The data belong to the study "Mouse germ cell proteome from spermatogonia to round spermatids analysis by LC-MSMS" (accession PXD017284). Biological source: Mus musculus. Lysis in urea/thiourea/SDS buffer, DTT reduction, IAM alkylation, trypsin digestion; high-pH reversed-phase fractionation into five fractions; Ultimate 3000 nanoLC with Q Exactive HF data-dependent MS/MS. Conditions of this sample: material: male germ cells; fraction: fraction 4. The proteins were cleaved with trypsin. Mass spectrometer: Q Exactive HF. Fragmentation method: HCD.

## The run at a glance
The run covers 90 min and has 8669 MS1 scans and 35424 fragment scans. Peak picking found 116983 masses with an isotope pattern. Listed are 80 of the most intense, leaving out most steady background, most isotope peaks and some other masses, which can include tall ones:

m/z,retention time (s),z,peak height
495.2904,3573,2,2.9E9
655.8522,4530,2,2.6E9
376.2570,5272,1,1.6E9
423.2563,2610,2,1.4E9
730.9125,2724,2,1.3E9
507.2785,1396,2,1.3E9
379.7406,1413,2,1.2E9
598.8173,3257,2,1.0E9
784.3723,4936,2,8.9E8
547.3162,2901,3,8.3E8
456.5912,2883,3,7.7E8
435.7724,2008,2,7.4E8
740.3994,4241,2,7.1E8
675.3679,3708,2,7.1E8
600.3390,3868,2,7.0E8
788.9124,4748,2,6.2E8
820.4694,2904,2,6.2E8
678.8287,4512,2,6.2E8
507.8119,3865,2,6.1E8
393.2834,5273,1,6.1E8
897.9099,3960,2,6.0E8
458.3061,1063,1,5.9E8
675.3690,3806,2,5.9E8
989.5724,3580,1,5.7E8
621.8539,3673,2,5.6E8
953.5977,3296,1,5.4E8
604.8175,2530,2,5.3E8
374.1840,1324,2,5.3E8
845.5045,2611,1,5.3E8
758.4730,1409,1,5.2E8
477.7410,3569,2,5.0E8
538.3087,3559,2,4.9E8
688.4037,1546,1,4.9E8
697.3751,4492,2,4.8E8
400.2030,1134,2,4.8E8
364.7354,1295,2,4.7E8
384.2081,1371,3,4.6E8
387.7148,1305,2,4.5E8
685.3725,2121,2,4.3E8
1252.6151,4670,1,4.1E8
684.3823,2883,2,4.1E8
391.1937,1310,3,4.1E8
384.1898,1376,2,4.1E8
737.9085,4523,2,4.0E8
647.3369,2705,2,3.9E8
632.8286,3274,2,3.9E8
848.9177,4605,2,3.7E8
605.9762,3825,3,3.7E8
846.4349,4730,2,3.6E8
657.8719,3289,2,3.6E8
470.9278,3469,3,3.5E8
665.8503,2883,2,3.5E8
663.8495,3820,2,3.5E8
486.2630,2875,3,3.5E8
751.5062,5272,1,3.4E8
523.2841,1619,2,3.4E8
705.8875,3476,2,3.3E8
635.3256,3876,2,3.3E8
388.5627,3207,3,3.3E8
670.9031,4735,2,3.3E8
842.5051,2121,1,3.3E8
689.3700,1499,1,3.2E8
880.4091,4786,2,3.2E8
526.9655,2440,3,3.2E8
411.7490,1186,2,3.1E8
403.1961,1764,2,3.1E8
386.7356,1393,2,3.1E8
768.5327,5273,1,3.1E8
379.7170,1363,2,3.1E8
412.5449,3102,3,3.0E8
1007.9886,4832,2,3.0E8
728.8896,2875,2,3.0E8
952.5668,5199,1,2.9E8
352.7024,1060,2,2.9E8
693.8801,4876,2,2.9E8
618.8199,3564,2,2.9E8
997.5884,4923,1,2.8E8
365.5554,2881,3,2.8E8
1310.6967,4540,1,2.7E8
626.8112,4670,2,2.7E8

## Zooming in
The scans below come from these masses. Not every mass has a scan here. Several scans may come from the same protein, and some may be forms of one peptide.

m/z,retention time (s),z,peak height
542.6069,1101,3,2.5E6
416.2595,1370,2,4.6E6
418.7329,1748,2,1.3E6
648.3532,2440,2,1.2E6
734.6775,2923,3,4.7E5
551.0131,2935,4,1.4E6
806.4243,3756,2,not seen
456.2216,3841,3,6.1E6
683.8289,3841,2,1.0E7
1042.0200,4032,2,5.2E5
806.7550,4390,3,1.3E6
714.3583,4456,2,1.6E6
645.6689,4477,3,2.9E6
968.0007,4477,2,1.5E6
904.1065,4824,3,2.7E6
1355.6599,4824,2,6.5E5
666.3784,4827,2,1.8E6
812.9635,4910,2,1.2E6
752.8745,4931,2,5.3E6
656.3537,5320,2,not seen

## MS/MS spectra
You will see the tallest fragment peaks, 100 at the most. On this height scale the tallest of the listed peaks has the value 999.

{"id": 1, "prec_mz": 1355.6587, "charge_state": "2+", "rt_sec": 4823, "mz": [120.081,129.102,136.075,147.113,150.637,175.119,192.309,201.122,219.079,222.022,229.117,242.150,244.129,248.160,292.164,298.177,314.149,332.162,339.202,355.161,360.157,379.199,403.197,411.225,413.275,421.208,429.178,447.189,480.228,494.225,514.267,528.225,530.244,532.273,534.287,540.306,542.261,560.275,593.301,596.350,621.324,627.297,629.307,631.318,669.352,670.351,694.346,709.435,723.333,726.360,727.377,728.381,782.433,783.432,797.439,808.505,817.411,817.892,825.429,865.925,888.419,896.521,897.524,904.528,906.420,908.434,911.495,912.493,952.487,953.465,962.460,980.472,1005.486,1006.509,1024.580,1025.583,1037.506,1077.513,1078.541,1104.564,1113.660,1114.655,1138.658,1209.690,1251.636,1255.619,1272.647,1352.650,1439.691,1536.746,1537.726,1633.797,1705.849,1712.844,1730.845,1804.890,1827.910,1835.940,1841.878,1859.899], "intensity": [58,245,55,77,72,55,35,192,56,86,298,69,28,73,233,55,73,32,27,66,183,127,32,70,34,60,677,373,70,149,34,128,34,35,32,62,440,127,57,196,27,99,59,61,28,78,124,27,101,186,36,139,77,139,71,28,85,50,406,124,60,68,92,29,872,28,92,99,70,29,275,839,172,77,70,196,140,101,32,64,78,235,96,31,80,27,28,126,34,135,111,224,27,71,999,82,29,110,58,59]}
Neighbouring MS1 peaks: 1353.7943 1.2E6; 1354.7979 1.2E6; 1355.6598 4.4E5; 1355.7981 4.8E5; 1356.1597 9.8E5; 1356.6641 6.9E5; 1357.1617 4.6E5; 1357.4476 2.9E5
Assignments: 147.113: y_1 +K, 248.160: y_2 +T, 379.199: y_3 +M, 494.225: y_4 +D, 593.301: y_5 +V, 694.346: y_6 +T, 906.420: y_8 +PD, 1005.486: y_9 +V, 1104.564: y_10 +V, 1251.636: y_11 +F, 1439.691: y_13 +GM, 1536.746: y_14 +P, 1633.797: y_15 +P, 817.411: y_15 2+, 1730.845: y_16 +P, 865.925: y_16 2+, 1859.899: y_17 +E, 229.117: b_2 +DI, 360.157: b_3 +M, 447.189: b_4 +S, 560.275: b_5 +I, 723.333: b_6 +Y, 980.472: b_8 +KE, 1077.513: b_9 +P, 1705.849: b_15, 1804.890: b_16 +V, 129.102: y_1-H2O, 888.419: y_8-H2O, 1712.844: y_16-H2O, 1841.878: y_17-H2O, 429.178: b_4-H2O, 542.261: b_5-H2O, 962.460: b_8-H2O, 201.122: a_2, 332.162: a_3, 219.079: int(MS), 292.164: int(YK), 403.197: int(YKE-H2O), 411.225: int(VVPD), 421.208: int(YKE), 480.228: int(PPPGM), 528.225: int(PDTVD), 530.244: int(PPGMF), 534.287: int(IYKE), 627.297: int(PPPGMF), 629.307: int(PPGMFV), 120.081: Imm-F, 136.075: Imm-Y
Match: DIMSIYKEPPPGMFVVPDTVDMTK (very strong, 99%)

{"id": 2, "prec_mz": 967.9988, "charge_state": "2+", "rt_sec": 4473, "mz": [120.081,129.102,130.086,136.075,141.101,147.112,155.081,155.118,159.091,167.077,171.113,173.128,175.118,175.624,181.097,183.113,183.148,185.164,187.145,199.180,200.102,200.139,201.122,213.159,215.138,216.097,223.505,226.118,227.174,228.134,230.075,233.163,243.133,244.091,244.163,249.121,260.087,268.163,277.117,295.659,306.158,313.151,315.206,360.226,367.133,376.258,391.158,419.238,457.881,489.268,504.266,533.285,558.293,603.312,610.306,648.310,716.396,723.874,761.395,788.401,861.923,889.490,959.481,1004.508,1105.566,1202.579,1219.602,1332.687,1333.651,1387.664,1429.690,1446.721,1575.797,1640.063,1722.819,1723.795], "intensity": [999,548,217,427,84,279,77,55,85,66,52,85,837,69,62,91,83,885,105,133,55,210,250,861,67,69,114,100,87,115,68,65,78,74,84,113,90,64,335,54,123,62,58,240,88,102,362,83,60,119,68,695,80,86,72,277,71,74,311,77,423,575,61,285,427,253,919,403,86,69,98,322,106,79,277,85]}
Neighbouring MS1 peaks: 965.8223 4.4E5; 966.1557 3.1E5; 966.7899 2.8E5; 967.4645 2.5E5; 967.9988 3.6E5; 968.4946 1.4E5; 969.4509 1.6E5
Assignments: 175.118: y_1 +R, 306.158: y_2 +M, 419.238: y_3 +I, 533.285: y_4 +N, 648.310: y_5 +N[Deamidated], 761.395: y_6 +L, 889.490: y_7 +K, 1004.508: y_8 +D, 1105.566: y_9 +T, 1219.602: y_10 +N, 610.306: y_10 2+, 1332.687: y_11 +L, 1446.721: y_12 +N, 723.874: y_12 2+, 861.923: y_14 2+ +FE, 213.159: b_2 +LV, 360.226: b_3 +F, 489.268: b_4 +E, 603.312: b_5 +N, 716.396: b_6 +L, 1202.579: y_10-NH3, 1429.690: y_12-NH3, 185.164: a_2, 959.481: precursor-NH3 2+, 200.139: int(NL-CO), 216.097: int(NT), 228.134: int(NL), 230.075: int(N[Deamidated]N), 244.091: int(EN), 249.121: int(FE-CO), 277.117: int(FE), 391.158: int(FEN), 120.081: Imm-F
Match: LVFENLNTDKLN[Deamidated]NIMR (very strong, 98%)

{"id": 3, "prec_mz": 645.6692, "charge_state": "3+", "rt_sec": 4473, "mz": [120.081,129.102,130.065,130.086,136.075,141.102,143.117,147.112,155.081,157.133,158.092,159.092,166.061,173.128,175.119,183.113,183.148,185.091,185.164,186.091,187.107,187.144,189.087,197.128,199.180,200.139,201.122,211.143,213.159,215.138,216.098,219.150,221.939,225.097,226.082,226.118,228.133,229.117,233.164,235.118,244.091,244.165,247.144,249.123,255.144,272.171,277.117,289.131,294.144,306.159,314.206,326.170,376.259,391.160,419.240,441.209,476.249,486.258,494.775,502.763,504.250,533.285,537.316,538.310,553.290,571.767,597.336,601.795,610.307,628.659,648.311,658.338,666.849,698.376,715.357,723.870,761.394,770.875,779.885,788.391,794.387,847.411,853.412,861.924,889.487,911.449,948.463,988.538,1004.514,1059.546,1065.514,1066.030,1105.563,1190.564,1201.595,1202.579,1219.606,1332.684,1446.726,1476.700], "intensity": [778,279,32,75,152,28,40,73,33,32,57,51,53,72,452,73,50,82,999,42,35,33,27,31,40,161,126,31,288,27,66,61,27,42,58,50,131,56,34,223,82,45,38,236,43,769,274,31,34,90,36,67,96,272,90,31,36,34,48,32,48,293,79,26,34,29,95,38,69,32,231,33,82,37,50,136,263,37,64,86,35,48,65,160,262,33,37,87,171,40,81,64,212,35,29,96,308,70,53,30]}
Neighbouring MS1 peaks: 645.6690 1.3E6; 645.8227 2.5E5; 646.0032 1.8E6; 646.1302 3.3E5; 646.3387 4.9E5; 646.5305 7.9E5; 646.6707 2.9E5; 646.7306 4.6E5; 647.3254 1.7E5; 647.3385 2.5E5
Same neutral mass as scan 2, at another charge and at about the same time. The peaks in common include that scan's y_8, y_9, y_10, y_10 2+, y_11, y_12, y_12 2+ and y_14 2+.
Assignments: 175.119: y_1 +R, 306.159: y_2 +M, 419.240: y_3 +I, 533.285: y_4 +N, 648.311: y_5 +N[Deamidated], 761.394: y_6 +L, 889.487: y_7 +K, 1004.514: y_8 +D, 502.763: y_8 2+, 1105.563: y_9 +T, 553.290: y_9 2+, 1219.606: y_10 +N, 610.307: y_10 2+, 1332.684: y_11 +L, 666.849: y_11 2+, 1446.726: y_12 +N, 723.870: y_12 2+, 788.391: y_13 2+ +E, 861.924: y_14 2+ +F, 213.159: b_2 +LV, 158.092: y_1-NH3, 289.131: y_2-NH3, 1201.595: y_10-H2O, 1202.579: y_10-NH3, 601.795: y_10-NH3 2+, 658.338: y_11-NH3 2+, 715.357: y_12-NH3 2+, 853.412: y_14-NH3 2+, 185.164: a_2, 200.139: int(NL-CO), 201.122: int(LN[Deamidated]-CO), 216.098: int(NT), 219.150: int(VF-CO), 226.082: int(EN-H2O), 228.133: int(NL), 229.117: int(LN[Deamidated]), 244.091: int(EN), 247.144: int(VF), 249.123: int(FE-CO), 277.117: int(FE), 391.160: int(FEN), 120.081: Imm-F
Match: LVFENLNTDKLN[Deamidated]NIMR (very strong, 98%)

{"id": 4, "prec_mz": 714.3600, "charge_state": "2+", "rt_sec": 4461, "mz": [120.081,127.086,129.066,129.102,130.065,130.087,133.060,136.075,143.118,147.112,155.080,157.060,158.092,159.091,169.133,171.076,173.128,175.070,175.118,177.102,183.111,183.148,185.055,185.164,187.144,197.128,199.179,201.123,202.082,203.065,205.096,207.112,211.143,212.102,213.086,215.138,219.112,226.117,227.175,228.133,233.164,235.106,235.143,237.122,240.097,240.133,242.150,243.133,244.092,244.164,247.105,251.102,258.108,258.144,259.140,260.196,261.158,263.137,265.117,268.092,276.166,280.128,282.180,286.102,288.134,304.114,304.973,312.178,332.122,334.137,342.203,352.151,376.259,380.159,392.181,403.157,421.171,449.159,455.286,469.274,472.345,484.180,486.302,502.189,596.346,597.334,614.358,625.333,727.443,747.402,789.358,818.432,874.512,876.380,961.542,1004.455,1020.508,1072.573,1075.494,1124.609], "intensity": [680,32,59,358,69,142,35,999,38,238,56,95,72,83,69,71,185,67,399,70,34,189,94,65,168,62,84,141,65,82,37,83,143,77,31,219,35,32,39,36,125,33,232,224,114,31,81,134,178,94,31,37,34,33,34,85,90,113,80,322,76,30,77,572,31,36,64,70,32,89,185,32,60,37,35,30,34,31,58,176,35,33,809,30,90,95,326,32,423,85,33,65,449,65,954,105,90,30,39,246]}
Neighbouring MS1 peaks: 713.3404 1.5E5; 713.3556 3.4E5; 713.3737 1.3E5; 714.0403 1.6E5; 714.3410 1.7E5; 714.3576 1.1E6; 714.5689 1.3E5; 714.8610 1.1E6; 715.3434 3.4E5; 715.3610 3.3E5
Assignments: 175.118: y_1 +R, 276.166: y_2 +T, 486.302: y_4 +PL, 614.358: y_5 +Q, 727.443: y_6 +L, 874.512: y_7 +F, 961.542: y_8 +S, 1124.609: y_9 +Y, 203.065: b_2 +DS, 304.114: b_3 +T, 158.092: y_1-NH3, 259.140: y_2-NH3, 469.274: y_4-NH3, 596.346: y_5-H2O, 597.334: y_5-NH3, 185.055: b_2-H2O, 286.102: b_3-H2O, 175.070: a_2, 183.148: int(PL-CO), 187.144: int(LT-CO), 197.128: int(LT-H2O), 207.112: int(SF-CO), 211.143: int(PL), 215.138: int(LT), 226.117: int(QP), 233.164: int(FL-CO), 235.106: int(SF), 237.122: int(TY-CO), 242.150: int(LQ), 247.105: int(TY-H2O), 251.102: int(YS), 261.158: int(FL), 265.117: int(TY), 334.137: int(STY-H2O), 352.151: int(STY), 120.081: Imm-F, 136.075: Imm-Y
Match: DSTYSFLQPLTR (very strong, 99%)

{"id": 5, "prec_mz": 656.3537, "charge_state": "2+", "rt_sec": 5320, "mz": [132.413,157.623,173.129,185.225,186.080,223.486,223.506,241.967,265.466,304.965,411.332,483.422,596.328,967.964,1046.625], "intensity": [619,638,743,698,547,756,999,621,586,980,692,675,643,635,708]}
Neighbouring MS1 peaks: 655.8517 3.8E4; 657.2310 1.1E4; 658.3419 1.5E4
Assignments: 596.328: y_5
Match: KMNRSVSLTIY (weak, 45%)

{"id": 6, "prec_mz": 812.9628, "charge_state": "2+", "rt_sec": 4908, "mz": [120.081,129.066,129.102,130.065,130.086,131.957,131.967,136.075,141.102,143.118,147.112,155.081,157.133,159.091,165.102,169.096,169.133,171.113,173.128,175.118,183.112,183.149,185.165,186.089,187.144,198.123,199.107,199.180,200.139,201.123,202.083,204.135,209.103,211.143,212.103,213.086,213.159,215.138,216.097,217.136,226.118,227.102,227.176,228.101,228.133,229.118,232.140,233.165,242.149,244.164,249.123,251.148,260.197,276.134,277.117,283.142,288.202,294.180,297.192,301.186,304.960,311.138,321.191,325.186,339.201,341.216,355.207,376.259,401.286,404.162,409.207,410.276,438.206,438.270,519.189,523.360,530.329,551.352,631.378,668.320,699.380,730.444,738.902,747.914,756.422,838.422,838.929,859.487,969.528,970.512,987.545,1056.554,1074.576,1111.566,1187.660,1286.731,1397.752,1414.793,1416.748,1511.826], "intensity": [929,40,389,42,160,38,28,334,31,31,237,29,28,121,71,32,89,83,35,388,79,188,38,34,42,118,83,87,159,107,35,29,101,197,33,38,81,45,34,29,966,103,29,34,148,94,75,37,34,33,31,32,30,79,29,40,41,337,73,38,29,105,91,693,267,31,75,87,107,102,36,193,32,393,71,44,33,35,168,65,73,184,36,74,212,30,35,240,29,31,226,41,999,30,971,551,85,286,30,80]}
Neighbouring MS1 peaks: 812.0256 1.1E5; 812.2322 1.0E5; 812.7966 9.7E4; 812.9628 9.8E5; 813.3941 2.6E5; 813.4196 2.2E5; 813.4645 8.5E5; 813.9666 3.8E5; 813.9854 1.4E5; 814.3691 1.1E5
Assignments: 175.118: y_1 +R, 288.202: y_2 +L, 401.286: y_3 +L, 530.329: y_4 +E, 631.378: y_5 +T, 730.444: y_6 +V, 859.487: y_7 +E, 987.545: y_8 +Q, 1074.576: y_9 +S, 1187.660: y_10 +L, 1286.731: y_11 +V, 1414.793: y_12 +Q, 1511.826: y_13 +P, 756.422: y_13 2+, 211.143: b_2 +IP, 339.201: b_3 +Q, 438.270: b_4 +V, 551.352: b_5 +L, 969.528: y_8-H2O, 970.512: y_8-NH3, 1397.752: y_12-NH3, 699.380: y_12-NH3 2+, 747.914: y_13-NH3 2+, 321.191: b_3-H2O, 183.149: a_2, 410.276: a_4, 523.360: a_5, 173.128: int(LS-CO), 183.112: int(LS-H2O), 185.165: int(VL-CO), 198.123: int(PQ-CO), 199.180: int(LL-CO), 200.139: int(QV-CO), 201.123: int(LS), 213.159: int(VL), 216.097: int(SQ), 226.118: int(PQ), 227.176: int(LL), 228.133: int(QV), 229.118: int(EV), 325.186: int(PQV), 341.216: int(QVL)
Match: IPQVLSQEVTELLR (very strong, 99%)

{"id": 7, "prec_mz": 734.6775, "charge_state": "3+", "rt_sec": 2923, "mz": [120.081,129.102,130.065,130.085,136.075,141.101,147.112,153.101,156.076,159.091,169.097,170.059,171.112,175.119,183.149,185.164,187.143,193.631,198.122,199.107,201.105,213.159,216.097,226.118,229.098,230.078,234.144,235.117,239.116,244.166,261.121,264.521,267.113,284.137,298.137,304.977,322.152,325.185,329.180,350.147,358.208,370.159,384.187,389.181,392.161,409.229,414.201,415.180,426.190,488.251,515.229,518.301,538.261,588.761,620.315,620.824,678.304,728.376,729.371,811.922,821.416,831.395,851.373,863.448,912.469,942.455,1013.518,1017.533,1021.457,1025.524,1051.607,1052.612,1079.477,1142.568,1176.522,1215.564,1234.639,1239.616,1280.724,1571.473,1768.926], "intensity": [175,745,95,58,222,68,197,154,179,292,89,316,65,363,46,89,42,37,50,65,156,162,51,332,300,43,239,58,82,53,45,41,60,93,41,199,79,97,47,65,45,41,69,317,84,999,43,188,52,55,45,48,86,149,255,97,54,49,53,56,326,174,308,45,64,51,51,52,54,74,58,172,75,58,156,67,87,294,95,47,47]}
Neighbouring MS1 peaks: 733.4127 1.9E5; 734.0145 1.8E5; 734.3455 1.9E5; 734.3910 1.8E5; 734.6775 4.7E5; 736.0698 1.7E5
Assignments: 175.119: y_1 +R, 409.229: y_3 +PH, 821.416: y_7, 1142.568: y_10 +PSH, 1239.616: y_11 +P, 620.315: y_11 2+, 284.137: b_2 +WP, 415.180: b_3 +M, 322.152: int(PSH), 350.147: int(DPH), 392.161: int(PMY), 136.075: Imm-Y, 159.091: Imm-W
Match: WPMYPASQ[Deamidated]PPSHPLSDPHR with an M+1 precursor (moderate, 75%) / WPMYPASQPPSHPLSDPHR with an M+2 precursor (very weak, 5%)

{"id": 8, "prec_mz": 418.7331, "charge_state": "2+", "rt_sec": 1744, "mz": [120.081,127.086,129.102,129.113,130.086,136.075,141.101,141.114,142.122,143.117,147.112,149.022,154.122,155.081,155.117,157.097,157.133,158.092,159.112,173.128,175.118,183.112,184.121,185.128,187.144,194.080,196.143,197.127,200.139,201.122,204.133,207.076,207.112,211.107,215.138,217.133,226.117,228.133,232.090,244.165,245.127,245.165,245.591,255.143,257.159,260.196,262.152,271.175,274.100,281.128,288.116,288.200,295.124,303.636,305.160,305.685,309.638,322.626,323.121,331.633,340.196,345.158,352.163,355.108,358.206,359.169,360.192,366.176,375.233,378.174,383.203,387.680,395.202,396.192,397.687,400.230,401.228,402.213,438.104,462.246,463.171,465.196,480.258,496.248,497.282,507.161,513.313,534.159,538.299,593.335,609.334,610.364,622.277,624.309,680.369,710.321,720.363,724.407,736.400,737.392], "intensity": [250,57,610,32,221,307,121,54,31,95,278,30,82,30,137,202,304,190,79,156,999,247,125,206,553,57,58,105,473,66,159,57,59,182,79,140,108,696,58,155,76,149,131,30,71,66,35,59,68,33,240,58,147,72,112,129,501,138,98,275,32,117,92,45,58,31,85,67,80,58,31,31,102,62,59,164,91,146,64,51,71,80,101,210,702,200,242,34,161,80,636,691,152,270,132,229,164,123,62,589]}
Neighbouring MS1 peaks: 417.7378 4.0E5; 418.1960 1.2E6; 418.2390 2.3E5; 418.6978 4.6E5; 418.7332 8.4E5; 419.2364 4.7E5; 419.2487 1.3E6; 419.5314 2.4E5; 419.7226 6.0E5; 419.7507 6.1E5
Assignments: 175.118: y_1 +R, 288.200: y_2 +L, 375.233: y_3 +S, 538.299: y_4 +Y, 609.334: y_5 +A, 680.369: y_6 +A, 737.392: y_7 +G, 157.097: b_2 +VG, 228.133: b_3 +A, 158.092: y_1-NH3, 271.175: y_2-NH3, 358.206: y_3-NH3, 720.363: y_7-NH3, 360.192: y_7-H2O 2+, 129.102: a_2, 200.139: a_3, 129.113: Imm-R, 136.075: Imm-Y
Match: VGAAYSLR (very strong, 99%)

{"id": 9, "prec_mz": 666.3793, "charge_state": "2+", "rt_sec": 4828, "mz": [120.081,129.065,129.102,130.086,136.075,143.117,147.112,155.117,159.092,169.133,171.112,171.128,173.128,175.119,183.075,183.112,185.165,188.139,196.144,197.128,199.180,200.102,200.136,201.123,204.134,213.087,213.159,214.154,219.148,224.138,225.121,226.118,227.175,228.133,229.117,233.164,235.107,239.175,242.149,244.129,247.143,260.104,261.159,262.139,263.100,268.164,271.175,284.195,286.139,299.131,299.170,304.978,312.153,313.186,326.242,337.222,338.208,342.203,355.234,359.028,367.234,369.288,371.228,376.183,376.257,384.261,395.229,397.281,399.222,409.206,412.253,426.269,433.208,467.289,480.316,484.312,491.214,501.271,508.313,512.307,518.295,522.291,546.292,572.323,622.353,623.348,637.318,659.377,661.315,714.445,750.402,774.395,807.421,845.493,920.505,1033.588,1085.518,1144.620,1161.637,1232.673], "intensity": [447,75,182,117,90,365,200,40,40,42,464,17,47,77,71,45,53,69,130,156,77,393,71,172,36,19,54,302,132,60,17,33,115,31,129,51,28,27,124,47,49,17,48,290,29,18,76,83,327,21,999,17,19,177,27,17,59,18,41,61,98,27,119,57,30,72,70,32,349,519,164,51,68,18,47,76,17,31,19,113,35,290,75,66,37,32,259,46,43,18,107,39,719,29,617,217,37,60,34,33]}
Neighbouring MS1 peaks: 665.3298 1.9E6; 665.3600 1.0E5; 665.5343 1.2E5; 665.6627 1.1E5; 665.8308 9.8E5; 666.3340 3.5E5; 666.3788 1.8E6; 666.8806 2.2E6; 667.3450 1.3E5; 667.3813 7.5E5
Assignments: 147.112: y_1 +K, 262.139: y_2 +D, 409.206: y_3 +F, 522.291: y_4 +I, 637.318: y_5 +D, 750.402: y_6 +I, 807.421: y_7 +G, 920.505: y_8 +L, 1033.588: y_9 +I, 1161.637: y_10 +Q, 1232.673: y_11 +A, 171.112: b_2 +VA, 299.170: b_3 +Q, 412.253: b_4 +I, 129.102: y_1-H2O, 130.086: y_1-NH3, 244.129: y_2-H2O, 1144.620: y_10-NH3, 572.323: y_10-H2O 2+, 395.229: b_4-NH3, 508.313: b_5-NH3, 143.117: a_2, 271.175: a_3, 384.261: a_4, 199.180: int(IL-CO), 200.102: int(AQ), 201.123: int(ID-CO), 214.154: int(QI-CO), 227.175: int(IL), 229.117: int(ID), 233.164: int(IF-CO), 235.107: int(FD-CO), 242.149: int(QI), 261.159: int(IF), 263.100: int(FD), 284.195: int(ILG), 286.139: int(GID), 313.186: int(AQI), 342.203: int(IDI), 355.234: int(QIL), 376.183: int(DIF), 397.281: int(ILGI), 399.222: int(LGID), 426.269: int(AQIL), 491.214: int(DIFD), 120.081: Imm-F
Match: VAQILGIDIFDK (very strong, 99%)

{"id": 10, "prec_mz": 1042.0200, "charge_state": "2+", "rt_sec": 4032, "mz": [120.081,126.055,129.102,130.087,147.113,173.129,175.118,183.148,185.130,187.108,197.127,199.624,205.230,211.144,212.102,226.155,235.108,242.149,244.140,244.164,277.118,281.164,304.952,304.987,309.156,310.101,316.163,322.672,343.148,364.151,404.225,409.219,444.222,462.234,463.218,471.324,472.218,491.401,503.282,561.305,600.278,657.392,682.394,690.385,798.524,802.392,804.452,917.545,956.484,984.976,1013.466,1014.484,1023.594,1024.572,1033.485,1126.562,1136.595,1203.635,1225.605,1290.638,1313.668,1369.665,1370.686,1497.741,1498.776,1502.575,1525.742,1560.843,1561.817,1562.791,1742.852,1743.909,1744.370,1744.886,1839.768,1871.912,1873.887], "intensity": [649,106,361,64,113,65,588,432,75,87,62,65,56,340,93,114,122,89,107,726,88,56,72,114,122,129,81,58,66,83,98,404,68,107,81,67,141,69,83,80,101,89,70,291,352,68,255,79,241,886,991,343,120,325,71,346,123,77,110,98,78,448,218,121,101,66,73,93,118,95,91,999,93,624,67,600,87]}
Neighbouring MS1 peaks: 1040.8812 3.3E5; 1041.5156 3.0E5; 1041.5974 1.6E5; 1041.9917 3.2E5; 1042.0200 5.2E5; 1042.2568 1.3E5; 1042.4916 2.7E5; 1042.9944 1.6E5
Assignments: 175.118: y_1 +R, 409.219: y_3 +AY, 1013.466: y_9, 1126.562: y_10 +I, 1225.605: y_11 +V, 1369.665: y_13 +GS, 1497.741: y_14 +Q, 1871.912: y_17 +PNY, 984.976: y_18 2+ +P, 211.144: b_2 +IP, 956.484: b_9, 1744.886: b_17, 404.225: b_4-H2O, 183.148: a_2, 187.108: int(SV), 212.102: int(PN), 235.108: int(SF), 309.156: int(PPN), 472.218: int(PPNY), 600.278: int(PPNYQ), 120.081: Imm-F
Match: IPPNYQGSVIPSASFDAYR with an M+1 precursor (very strong, 99%)

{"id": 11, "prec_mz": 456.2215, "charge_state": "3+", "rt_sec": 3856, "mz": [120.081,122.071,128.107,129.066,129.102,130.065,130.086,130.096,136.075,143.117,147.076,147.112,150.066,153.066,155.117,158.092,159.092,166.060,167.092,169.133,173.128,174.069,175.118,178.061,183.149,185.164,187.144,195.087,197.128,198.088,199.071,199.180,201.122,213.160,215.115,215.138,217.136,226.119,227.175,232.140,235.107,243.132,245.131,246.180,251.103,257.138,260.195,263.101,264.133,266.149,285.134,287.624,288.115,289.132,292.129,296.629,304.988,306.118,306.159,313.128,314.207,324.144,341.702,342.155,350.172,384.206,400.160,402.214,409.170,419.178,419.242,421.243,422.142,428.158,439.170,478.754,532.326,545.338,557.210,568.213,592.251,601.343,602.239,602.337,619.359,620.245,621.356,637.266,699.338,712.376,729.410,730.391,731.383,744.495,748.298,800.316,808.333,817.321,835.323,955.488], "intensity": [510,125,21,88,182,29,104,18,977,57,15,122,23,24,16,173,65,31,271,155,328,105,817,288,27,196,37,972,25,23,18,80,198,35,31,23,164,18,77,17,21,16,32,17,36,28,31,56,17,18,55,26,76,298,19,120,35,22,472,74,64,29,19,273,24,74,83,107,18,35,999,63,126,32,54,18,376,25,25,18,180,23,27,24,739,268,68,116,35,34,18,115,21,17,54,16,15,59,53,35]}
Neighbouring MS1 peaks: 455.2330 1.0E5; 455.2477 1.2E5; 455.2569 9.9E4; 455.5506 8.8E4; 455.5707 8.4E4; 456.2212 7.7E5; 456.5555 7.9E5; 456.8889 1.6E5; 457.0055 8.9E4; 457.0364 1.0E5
Assignments: 175.118: y_1 +R, 306.159: y_2 +M, 419.242: y_3 +L, 532.326: y_4 +L, 619.359: y_5 +S, 195.087: b_2 +GH, 342.155: b_3 +F, 620.245: b_5 +DY, 748.298: b_6 +Q, 158.092: y_1-NH3, 289.132: y_2-NH3, 402.214: y_3-NH3, 601.343: y_5-H2O, 602.337: y_5-NH3, 729.410: y_6-H2O, 730.391: y_6-NH3, 324.144: b_3-H2O, 439.170: b_4-H2O, 602.239: b_5-H2O, 817.321: b_7-H2O, 409.170: b_7-H2O 2+, 167.092: a_2, 592.251: a_5, 173.128: int(SL-CO), 199.180: int(LL-CO), 201.122: int(SL), 217.136: int(LM-CO), 227.175: int(LL), 235.107: int(FD-CO), 245.131: int(LM), 257.138: int(HF-CO), 263.101: int(FD), 264.133: int(YQ-CO), 285.134: int(HF), 292.129: int(YQ), 314.207: int(SLL), 400.160: int(HFD), 120.081: Imm-F, 136.075: Imm-Y
Match: GHFDYQSLLMR (very strong, 99%)

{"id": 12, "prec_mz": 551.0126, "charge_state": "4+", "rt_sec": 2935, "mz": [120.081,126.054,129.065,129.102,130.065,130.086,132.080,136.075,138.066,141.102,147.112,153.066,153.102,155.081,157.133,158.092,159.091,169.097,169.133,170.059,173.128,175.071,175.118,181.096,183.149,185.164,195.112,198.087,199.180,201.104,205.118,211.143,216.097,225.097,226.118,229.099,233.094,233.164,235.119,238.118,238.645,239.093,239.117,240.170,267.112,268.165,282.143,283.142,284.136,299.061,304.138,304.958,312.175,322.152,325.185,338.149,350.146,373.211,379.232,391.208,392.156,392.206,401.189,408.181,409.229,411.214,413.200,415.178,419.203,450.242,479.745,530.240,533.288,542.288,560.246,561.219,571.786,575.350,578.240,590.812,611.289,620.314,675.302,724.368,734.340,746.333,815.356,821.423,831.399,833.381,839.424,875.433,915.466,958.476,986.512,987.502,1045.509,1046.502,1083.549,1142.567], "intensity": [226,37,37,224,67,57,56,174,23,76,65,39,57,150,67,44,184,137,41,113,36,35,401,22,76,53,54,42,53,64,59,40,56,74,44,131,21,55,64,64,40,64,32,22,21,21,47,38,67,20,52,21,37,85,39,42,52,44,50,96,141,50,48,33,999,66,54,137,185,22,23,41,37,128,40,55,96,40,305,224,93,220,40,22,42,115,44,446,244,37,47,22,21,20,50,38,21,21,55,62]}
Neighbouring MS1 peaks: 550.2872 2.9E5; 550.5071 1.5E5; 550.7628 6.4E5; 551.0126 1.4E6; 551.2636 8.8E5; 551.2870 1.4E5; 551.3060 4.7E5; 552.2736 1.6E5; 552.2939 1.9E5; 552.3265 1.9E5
Assignments: 175.118: y_1 +R, 312.175: y_2 +H, 409.229: y_3 +P, 205.118: y_3 2+, 611.289: y_5 +SD, 724.368: y_6 +L, 821.423: y_7 +P, 411.214: y_7 2+, 958.476: y_8 +H, 479.745: y_8 2+, 1045.509: y_9 +S, 1142.567: y_10 +P, 571.786: y_10 2+, 620.314: y_11 2+ +P, 284.136: b_2 +WP, 415.178: b_3 +M, 578.240: b_4 +Y, 675.302: b_5 +P, 746.333: b_6 +A, 158.092: y_1-NH3, 392.206: y_3-NH3, 815.356: b_7-H2O, 141.102: int(PA-CO), 169.097: int(PA), 183.149: int(PL-CO), 195.112: int(PP), 198.087: int(SQ-H2O), 201.104: int(PM-CO), 211.143: int(PL), 216.097: int(SQ), 225.097: int(SH), 226.118: int(QP), 229.099: int(PM), 235.119: int(HP), 282.143: int(PPS), 304.138: int(PSH-H2O), 322.152: int(PSH), 350.146: int(DPH), 413.200: int(PLSD), 419.203: int(PPSH), 136.075: Imm-Y, 159.091: Imm-W
Match: WPMYPASQPPSHPLSDPHR with an M+1 precursor (very strong, 99%)

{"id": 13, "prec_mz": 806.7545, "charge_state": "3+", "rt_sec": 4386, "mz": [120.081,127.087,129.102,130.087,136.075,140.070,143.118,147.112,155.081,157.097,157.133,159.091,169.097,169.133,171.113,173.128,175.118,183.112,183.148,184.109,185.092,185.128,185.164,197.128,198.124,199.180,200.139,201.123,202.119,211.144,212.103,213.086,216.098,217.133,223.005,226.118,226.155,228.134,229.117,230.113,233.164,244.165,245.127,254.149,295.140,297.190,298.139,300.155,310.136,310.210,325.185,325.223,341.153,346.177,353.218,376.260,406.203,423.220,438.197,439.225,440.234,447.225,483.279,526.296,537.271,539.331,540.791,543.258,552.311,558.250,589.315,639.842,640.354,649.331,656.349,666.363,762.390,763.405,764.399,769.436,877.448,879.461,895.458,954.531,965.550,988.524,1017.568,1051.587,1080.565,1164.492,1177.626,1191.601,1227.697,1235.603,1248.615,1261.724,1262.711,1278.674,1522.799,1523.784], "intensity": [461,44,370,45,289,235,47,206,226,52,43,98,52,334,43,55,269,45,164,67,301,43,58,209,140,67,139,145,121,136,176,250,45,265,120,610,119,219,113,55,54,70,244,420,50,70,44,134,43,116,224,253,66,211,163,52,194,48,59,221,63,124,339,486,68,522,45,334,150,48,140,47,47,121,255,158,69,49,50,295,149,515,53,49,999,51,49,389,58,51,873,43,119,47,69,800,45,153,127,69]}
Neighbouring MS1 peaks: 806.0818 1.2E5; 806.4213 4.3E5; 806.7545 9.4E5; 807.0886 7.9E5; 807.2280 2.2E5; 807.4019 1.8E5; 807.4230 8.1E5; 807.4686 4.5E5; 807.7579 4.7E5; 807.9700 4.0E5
Assignments: 175.118: y_1 +R, 406.203: y_4 +SSG, 543.258: y_5 +H, 656.349: y_6 +L, 769.436: y_7 +L, 965.550: y_9 +PV, 483.279: y_9 2+, 1080.565: y_10 +D, 540.791: y_10 2+, 1177.626: y_11 +P, 589.315: y_11 2+, 1278.674: y_12 +T, 639.842: y_12 2+, 1522.799: y_14 +PF, 230.113: b_2 +QT, 895.458: b_8, 212.103: b_2-H2O, 213.086: b_2-NH3, 310.136: b_3-NH3, 438.197: b_4-NH3, 537.271: b_5-NH3, 763.405: b_7-H2O, 764.399: b_7-NH3, 877.448: b_8-H2O, 202.119: a_2, 310.210: int(PVL), 325.185: int(PQV), 346.177: int(PFT), 552.311: int(PQVNI), 558.250: int(PFTPD), 120.081: Imm-F
Match: QTPQVNINPFTPDPVLLHSSGR with an M+1 precursor (very strong, 99%)

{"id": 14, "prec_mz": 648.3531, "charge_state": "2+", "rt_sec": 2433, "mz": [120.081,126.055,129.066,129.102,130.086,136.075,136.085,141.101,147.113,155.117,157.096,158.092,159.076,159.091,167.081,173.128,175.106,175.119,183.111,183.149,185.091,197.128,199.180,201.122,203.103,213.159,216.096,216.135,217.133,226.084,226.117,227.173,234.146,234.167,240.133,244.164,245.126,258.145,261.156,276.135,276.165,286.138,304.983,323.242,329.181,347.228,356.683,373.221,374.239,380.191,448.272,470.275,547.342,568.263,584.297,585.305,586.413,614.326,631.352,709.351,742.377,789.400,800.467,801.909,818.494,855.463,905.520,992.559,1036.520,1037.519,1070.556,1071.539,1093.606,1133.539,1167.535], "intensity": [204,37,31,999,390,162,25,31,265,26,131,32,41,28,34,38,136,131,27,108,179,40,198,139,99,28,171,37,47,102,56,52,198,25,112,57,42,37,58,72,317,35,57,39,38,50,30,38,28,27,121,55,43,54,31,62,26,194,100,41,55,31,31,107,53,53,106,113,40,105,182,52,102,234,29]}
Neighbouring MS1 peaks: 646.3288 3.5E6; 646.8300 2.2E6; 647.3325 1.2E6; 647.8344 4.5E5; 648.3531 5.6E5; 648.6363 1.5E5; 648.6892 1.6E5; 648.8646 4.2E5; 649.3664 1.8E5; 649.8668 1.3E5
Assignments: 147.113: y_1 +K, 234.146: y_2 +S, 347.228: y_3 +L, 448.272: y_4 +T, 547.342: y_5 +V, 818.494: y_8 +GLT, 905.520: y_9 +S, 992.559: y_10 +S, 1093.606: y_11 +T, 203.103: b_2 +TT, 129.102: y_1-H2O, 130.086: y_1-NH3, 216.135: y_2-H2O, 185.091: b_2-H2O, 286.138: b_3-H2O, 175.106: a_2, 240.133: int(SGL-H2O), 258.145: int(SGL)
Match: TTTSSGLTVTLSK (very strong, 99%)

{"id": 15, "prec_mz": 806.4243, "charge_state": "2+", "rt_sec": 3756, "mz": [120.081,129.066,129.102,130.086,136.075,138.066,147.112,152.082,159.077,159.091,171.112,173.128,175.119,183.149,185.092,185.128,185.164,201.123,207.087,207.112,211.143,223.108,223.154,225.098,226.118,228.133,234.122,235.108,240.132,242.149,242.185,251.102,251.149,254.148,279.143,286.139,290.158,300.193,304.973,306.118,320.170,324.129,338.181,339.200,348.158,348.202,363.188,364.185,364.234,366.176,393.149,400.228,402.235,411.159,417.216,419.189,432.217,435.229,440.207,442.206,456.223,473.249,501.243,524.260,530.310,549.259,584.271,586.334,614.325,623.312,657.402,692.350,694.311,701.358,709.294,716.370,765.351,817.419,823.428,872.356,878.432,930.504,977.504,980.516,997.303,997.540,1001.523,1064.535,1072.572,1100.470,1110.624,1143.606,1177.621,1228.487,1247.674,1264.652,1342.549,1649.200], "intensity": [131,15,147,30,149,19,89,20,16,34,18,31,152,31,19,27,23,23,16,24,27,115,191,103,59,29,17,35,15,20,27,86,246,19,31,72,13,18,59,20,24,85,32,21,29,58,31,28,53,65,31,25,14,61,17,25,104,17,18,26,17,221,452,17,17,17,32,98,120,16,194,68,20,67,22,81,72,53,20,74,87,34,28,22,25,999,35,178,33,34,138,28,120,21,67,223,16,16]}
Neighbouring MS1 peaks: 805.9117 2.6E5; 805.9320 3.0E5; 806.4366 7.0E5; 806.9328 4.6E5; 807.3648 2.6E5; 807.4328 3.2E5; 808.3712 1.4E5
Assignments: 175.119: y_1 +R, 432.217: y_3 +QE, 694.311: y_5 +FD, 765.351: y_6 +A, 878.432: y_7 +L, 977.504: y_8 +V, 1064.535: y_9 +S, 1177.621: y_10 +L, 1264.652: y_11 +S, 701.358: y_12 2+ +H, 211.143: b_2 +PL, 348.202: b_3 +H, 435.229: b_4 +S, 524.260: y_9-NH3 2+, 692.350: y_12-H2O 2+, 530.310: b_5-H2O, 183.149: a_2, 300.193: int(LSV), 320.170: int(LHS-H2O), 338.181: int(LHS), 120.081: Imm-F
Match: PLHSLSVLAFDQER (very strong, 99%)

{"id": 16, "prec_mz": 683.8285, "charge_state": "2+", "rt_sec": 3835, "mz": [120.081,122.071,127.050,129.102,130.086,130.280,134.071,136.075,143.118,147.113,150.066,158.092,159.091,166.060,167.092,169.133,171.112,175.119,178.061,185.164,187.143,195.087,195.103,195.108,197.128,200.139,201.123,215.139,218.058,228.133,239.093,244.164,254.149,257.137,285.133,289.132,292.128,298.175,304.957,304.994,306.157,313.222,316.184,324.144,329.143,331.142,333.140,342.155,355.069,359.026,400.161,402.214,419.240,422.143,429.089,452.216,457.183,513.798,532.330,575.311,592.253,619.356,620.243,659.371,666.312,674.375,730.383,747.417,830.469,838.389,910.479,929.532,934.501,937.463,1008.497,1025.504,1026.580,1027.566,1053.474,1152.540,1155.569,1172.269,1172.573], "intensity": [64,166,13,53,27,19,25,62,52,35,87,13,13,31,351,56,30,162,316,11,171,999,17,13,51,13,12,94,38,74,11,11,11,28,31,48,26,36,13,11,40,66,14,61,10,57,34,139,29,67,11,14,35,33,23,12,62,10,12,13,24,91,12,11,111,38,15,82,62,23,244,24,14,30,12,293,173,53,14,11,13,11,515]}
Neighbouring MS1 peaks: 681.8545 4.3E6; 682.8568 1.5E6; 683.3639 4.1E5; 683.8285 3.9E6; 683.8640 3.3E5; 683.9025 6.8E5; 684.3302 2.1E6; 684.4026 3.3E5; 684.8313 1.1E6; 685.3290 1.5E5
The same neutral mass as scan 11, in a different charge state and at about the same time. The peaks in common include scan 11's b_2, b_3, b_5, y_1, y_2, y_3, y_4 and y_5.
Assignments: 175.119: y_1 +R, 306.157: y_2 +M, 419.240: y_3 +L, 532.330: y_4 +L, 619.356: y_5 +S, 747.417: y_6 +Q, 910.479: y_7 +Y, 1025.504: y_8 +D, 1172.573: y_9 +F, 195.087: b_2 +GH, 342.155: b_3 +F, 457.183: b_4 +D, 620.243: b_5 +Y, 158.092: y_1-NH3, 289.132: y_2-NH3, 402.214: y_3-NH3, 730.383: y_6-NH3, 324.144: b_3-H2O, 167.092: a_2, 592.253: a_5, 201.123: int(SL), 257.137: int(HF-CO), 285.133: int(HF), 292.128: int(YQ), 400.161: int(HFD), 120.081: Imm-F, 136.075: Imm-Y
Match: GHFDYQSLLMR (very strong, 99%)
Probably co-isolated: LGGIPVGVVAVETR (2+), giving 171.112: b_2, 228.133: b_3, 575.311: y_5, 830.469: y_8, 929.532: y_9

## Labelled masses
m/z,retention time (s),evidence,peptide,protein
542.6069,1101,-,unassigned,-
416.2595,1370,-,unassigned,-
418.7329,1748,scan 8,VGAAYSLR,Wee1
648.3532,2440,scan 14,TTTSSGLTVTLSK,Mcm8
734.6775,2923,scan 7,WPMYPASQ[Deamidated]PPSHPLSDPHR with an M+1 precursor (uncertain),"Znf318, if the peptide is right"
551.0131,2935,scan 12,WPMYPASQPPSHPLSDPHR with an M+1 precursor,Znf318
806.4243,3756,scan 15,PLHSLSVLAFDQER,Cc2d1a
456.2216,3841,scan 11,GHFDYQSLLMR,Ube2z
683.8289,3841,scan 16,GHFDYQSLLMR,Ube2z
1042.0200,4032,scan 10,IPPNYQGSVIPSASFDAYR with an M+1 precursor,Znf318
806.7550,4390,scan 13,QTPQVNINPFTPDPVLLHSSGR with an M+1 precursor,Wee1
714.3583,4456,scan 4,DSTYSFLQPLTR,Znf318
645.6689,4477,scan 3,LVFENLNTDKLN[Deamidated]NIMR,Tsc22d3 (or a close relative)
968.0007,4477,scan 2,LVFENLNTDKLN[Deamidated]NIMR,Tsc22d3 (or a close relative)
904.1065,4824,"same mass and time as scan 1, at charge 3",DIMSIYKEPPPGMFVVPDTVDMTK,Ube2z
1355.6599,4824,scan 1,DIMSIYKEPPPGMFVVPDTVDMTK,Ube2z
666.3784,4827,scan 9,VAQILGIDIFDK,Znf318
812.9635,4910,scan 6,IPQVLSQEVTELLR,Wee1
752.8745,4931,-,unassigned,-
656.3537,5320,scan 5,KMNRSVSLTIY (only a guess),"Wee1, if the peptide is right"

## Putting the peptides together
- Scans 1, 11 and 16: 2 peptides of Ubiquitin-conjugating enzyme E2 Z (Ube2z, Q3UE37). These scans cover residues 109-132 and 308-318 of its 356 residues.
- Scans 4, 9, 10 and 12: 4 peptides of Zinc finger protein 318 (Znf318, Q99PP2). These scans cover residues 797-815, 825-843, 999-1010 and 1695-1706 of its 2237 residues. Scan 7 may belong here too.
- Scans 6, 8 and 13: 3 peptides of Wee1-like protein kinase (Wee1, P47810). These scans cover residues 15-22, 229-250 and 533-546 of its 646 residues. Scan 5 may belong here too.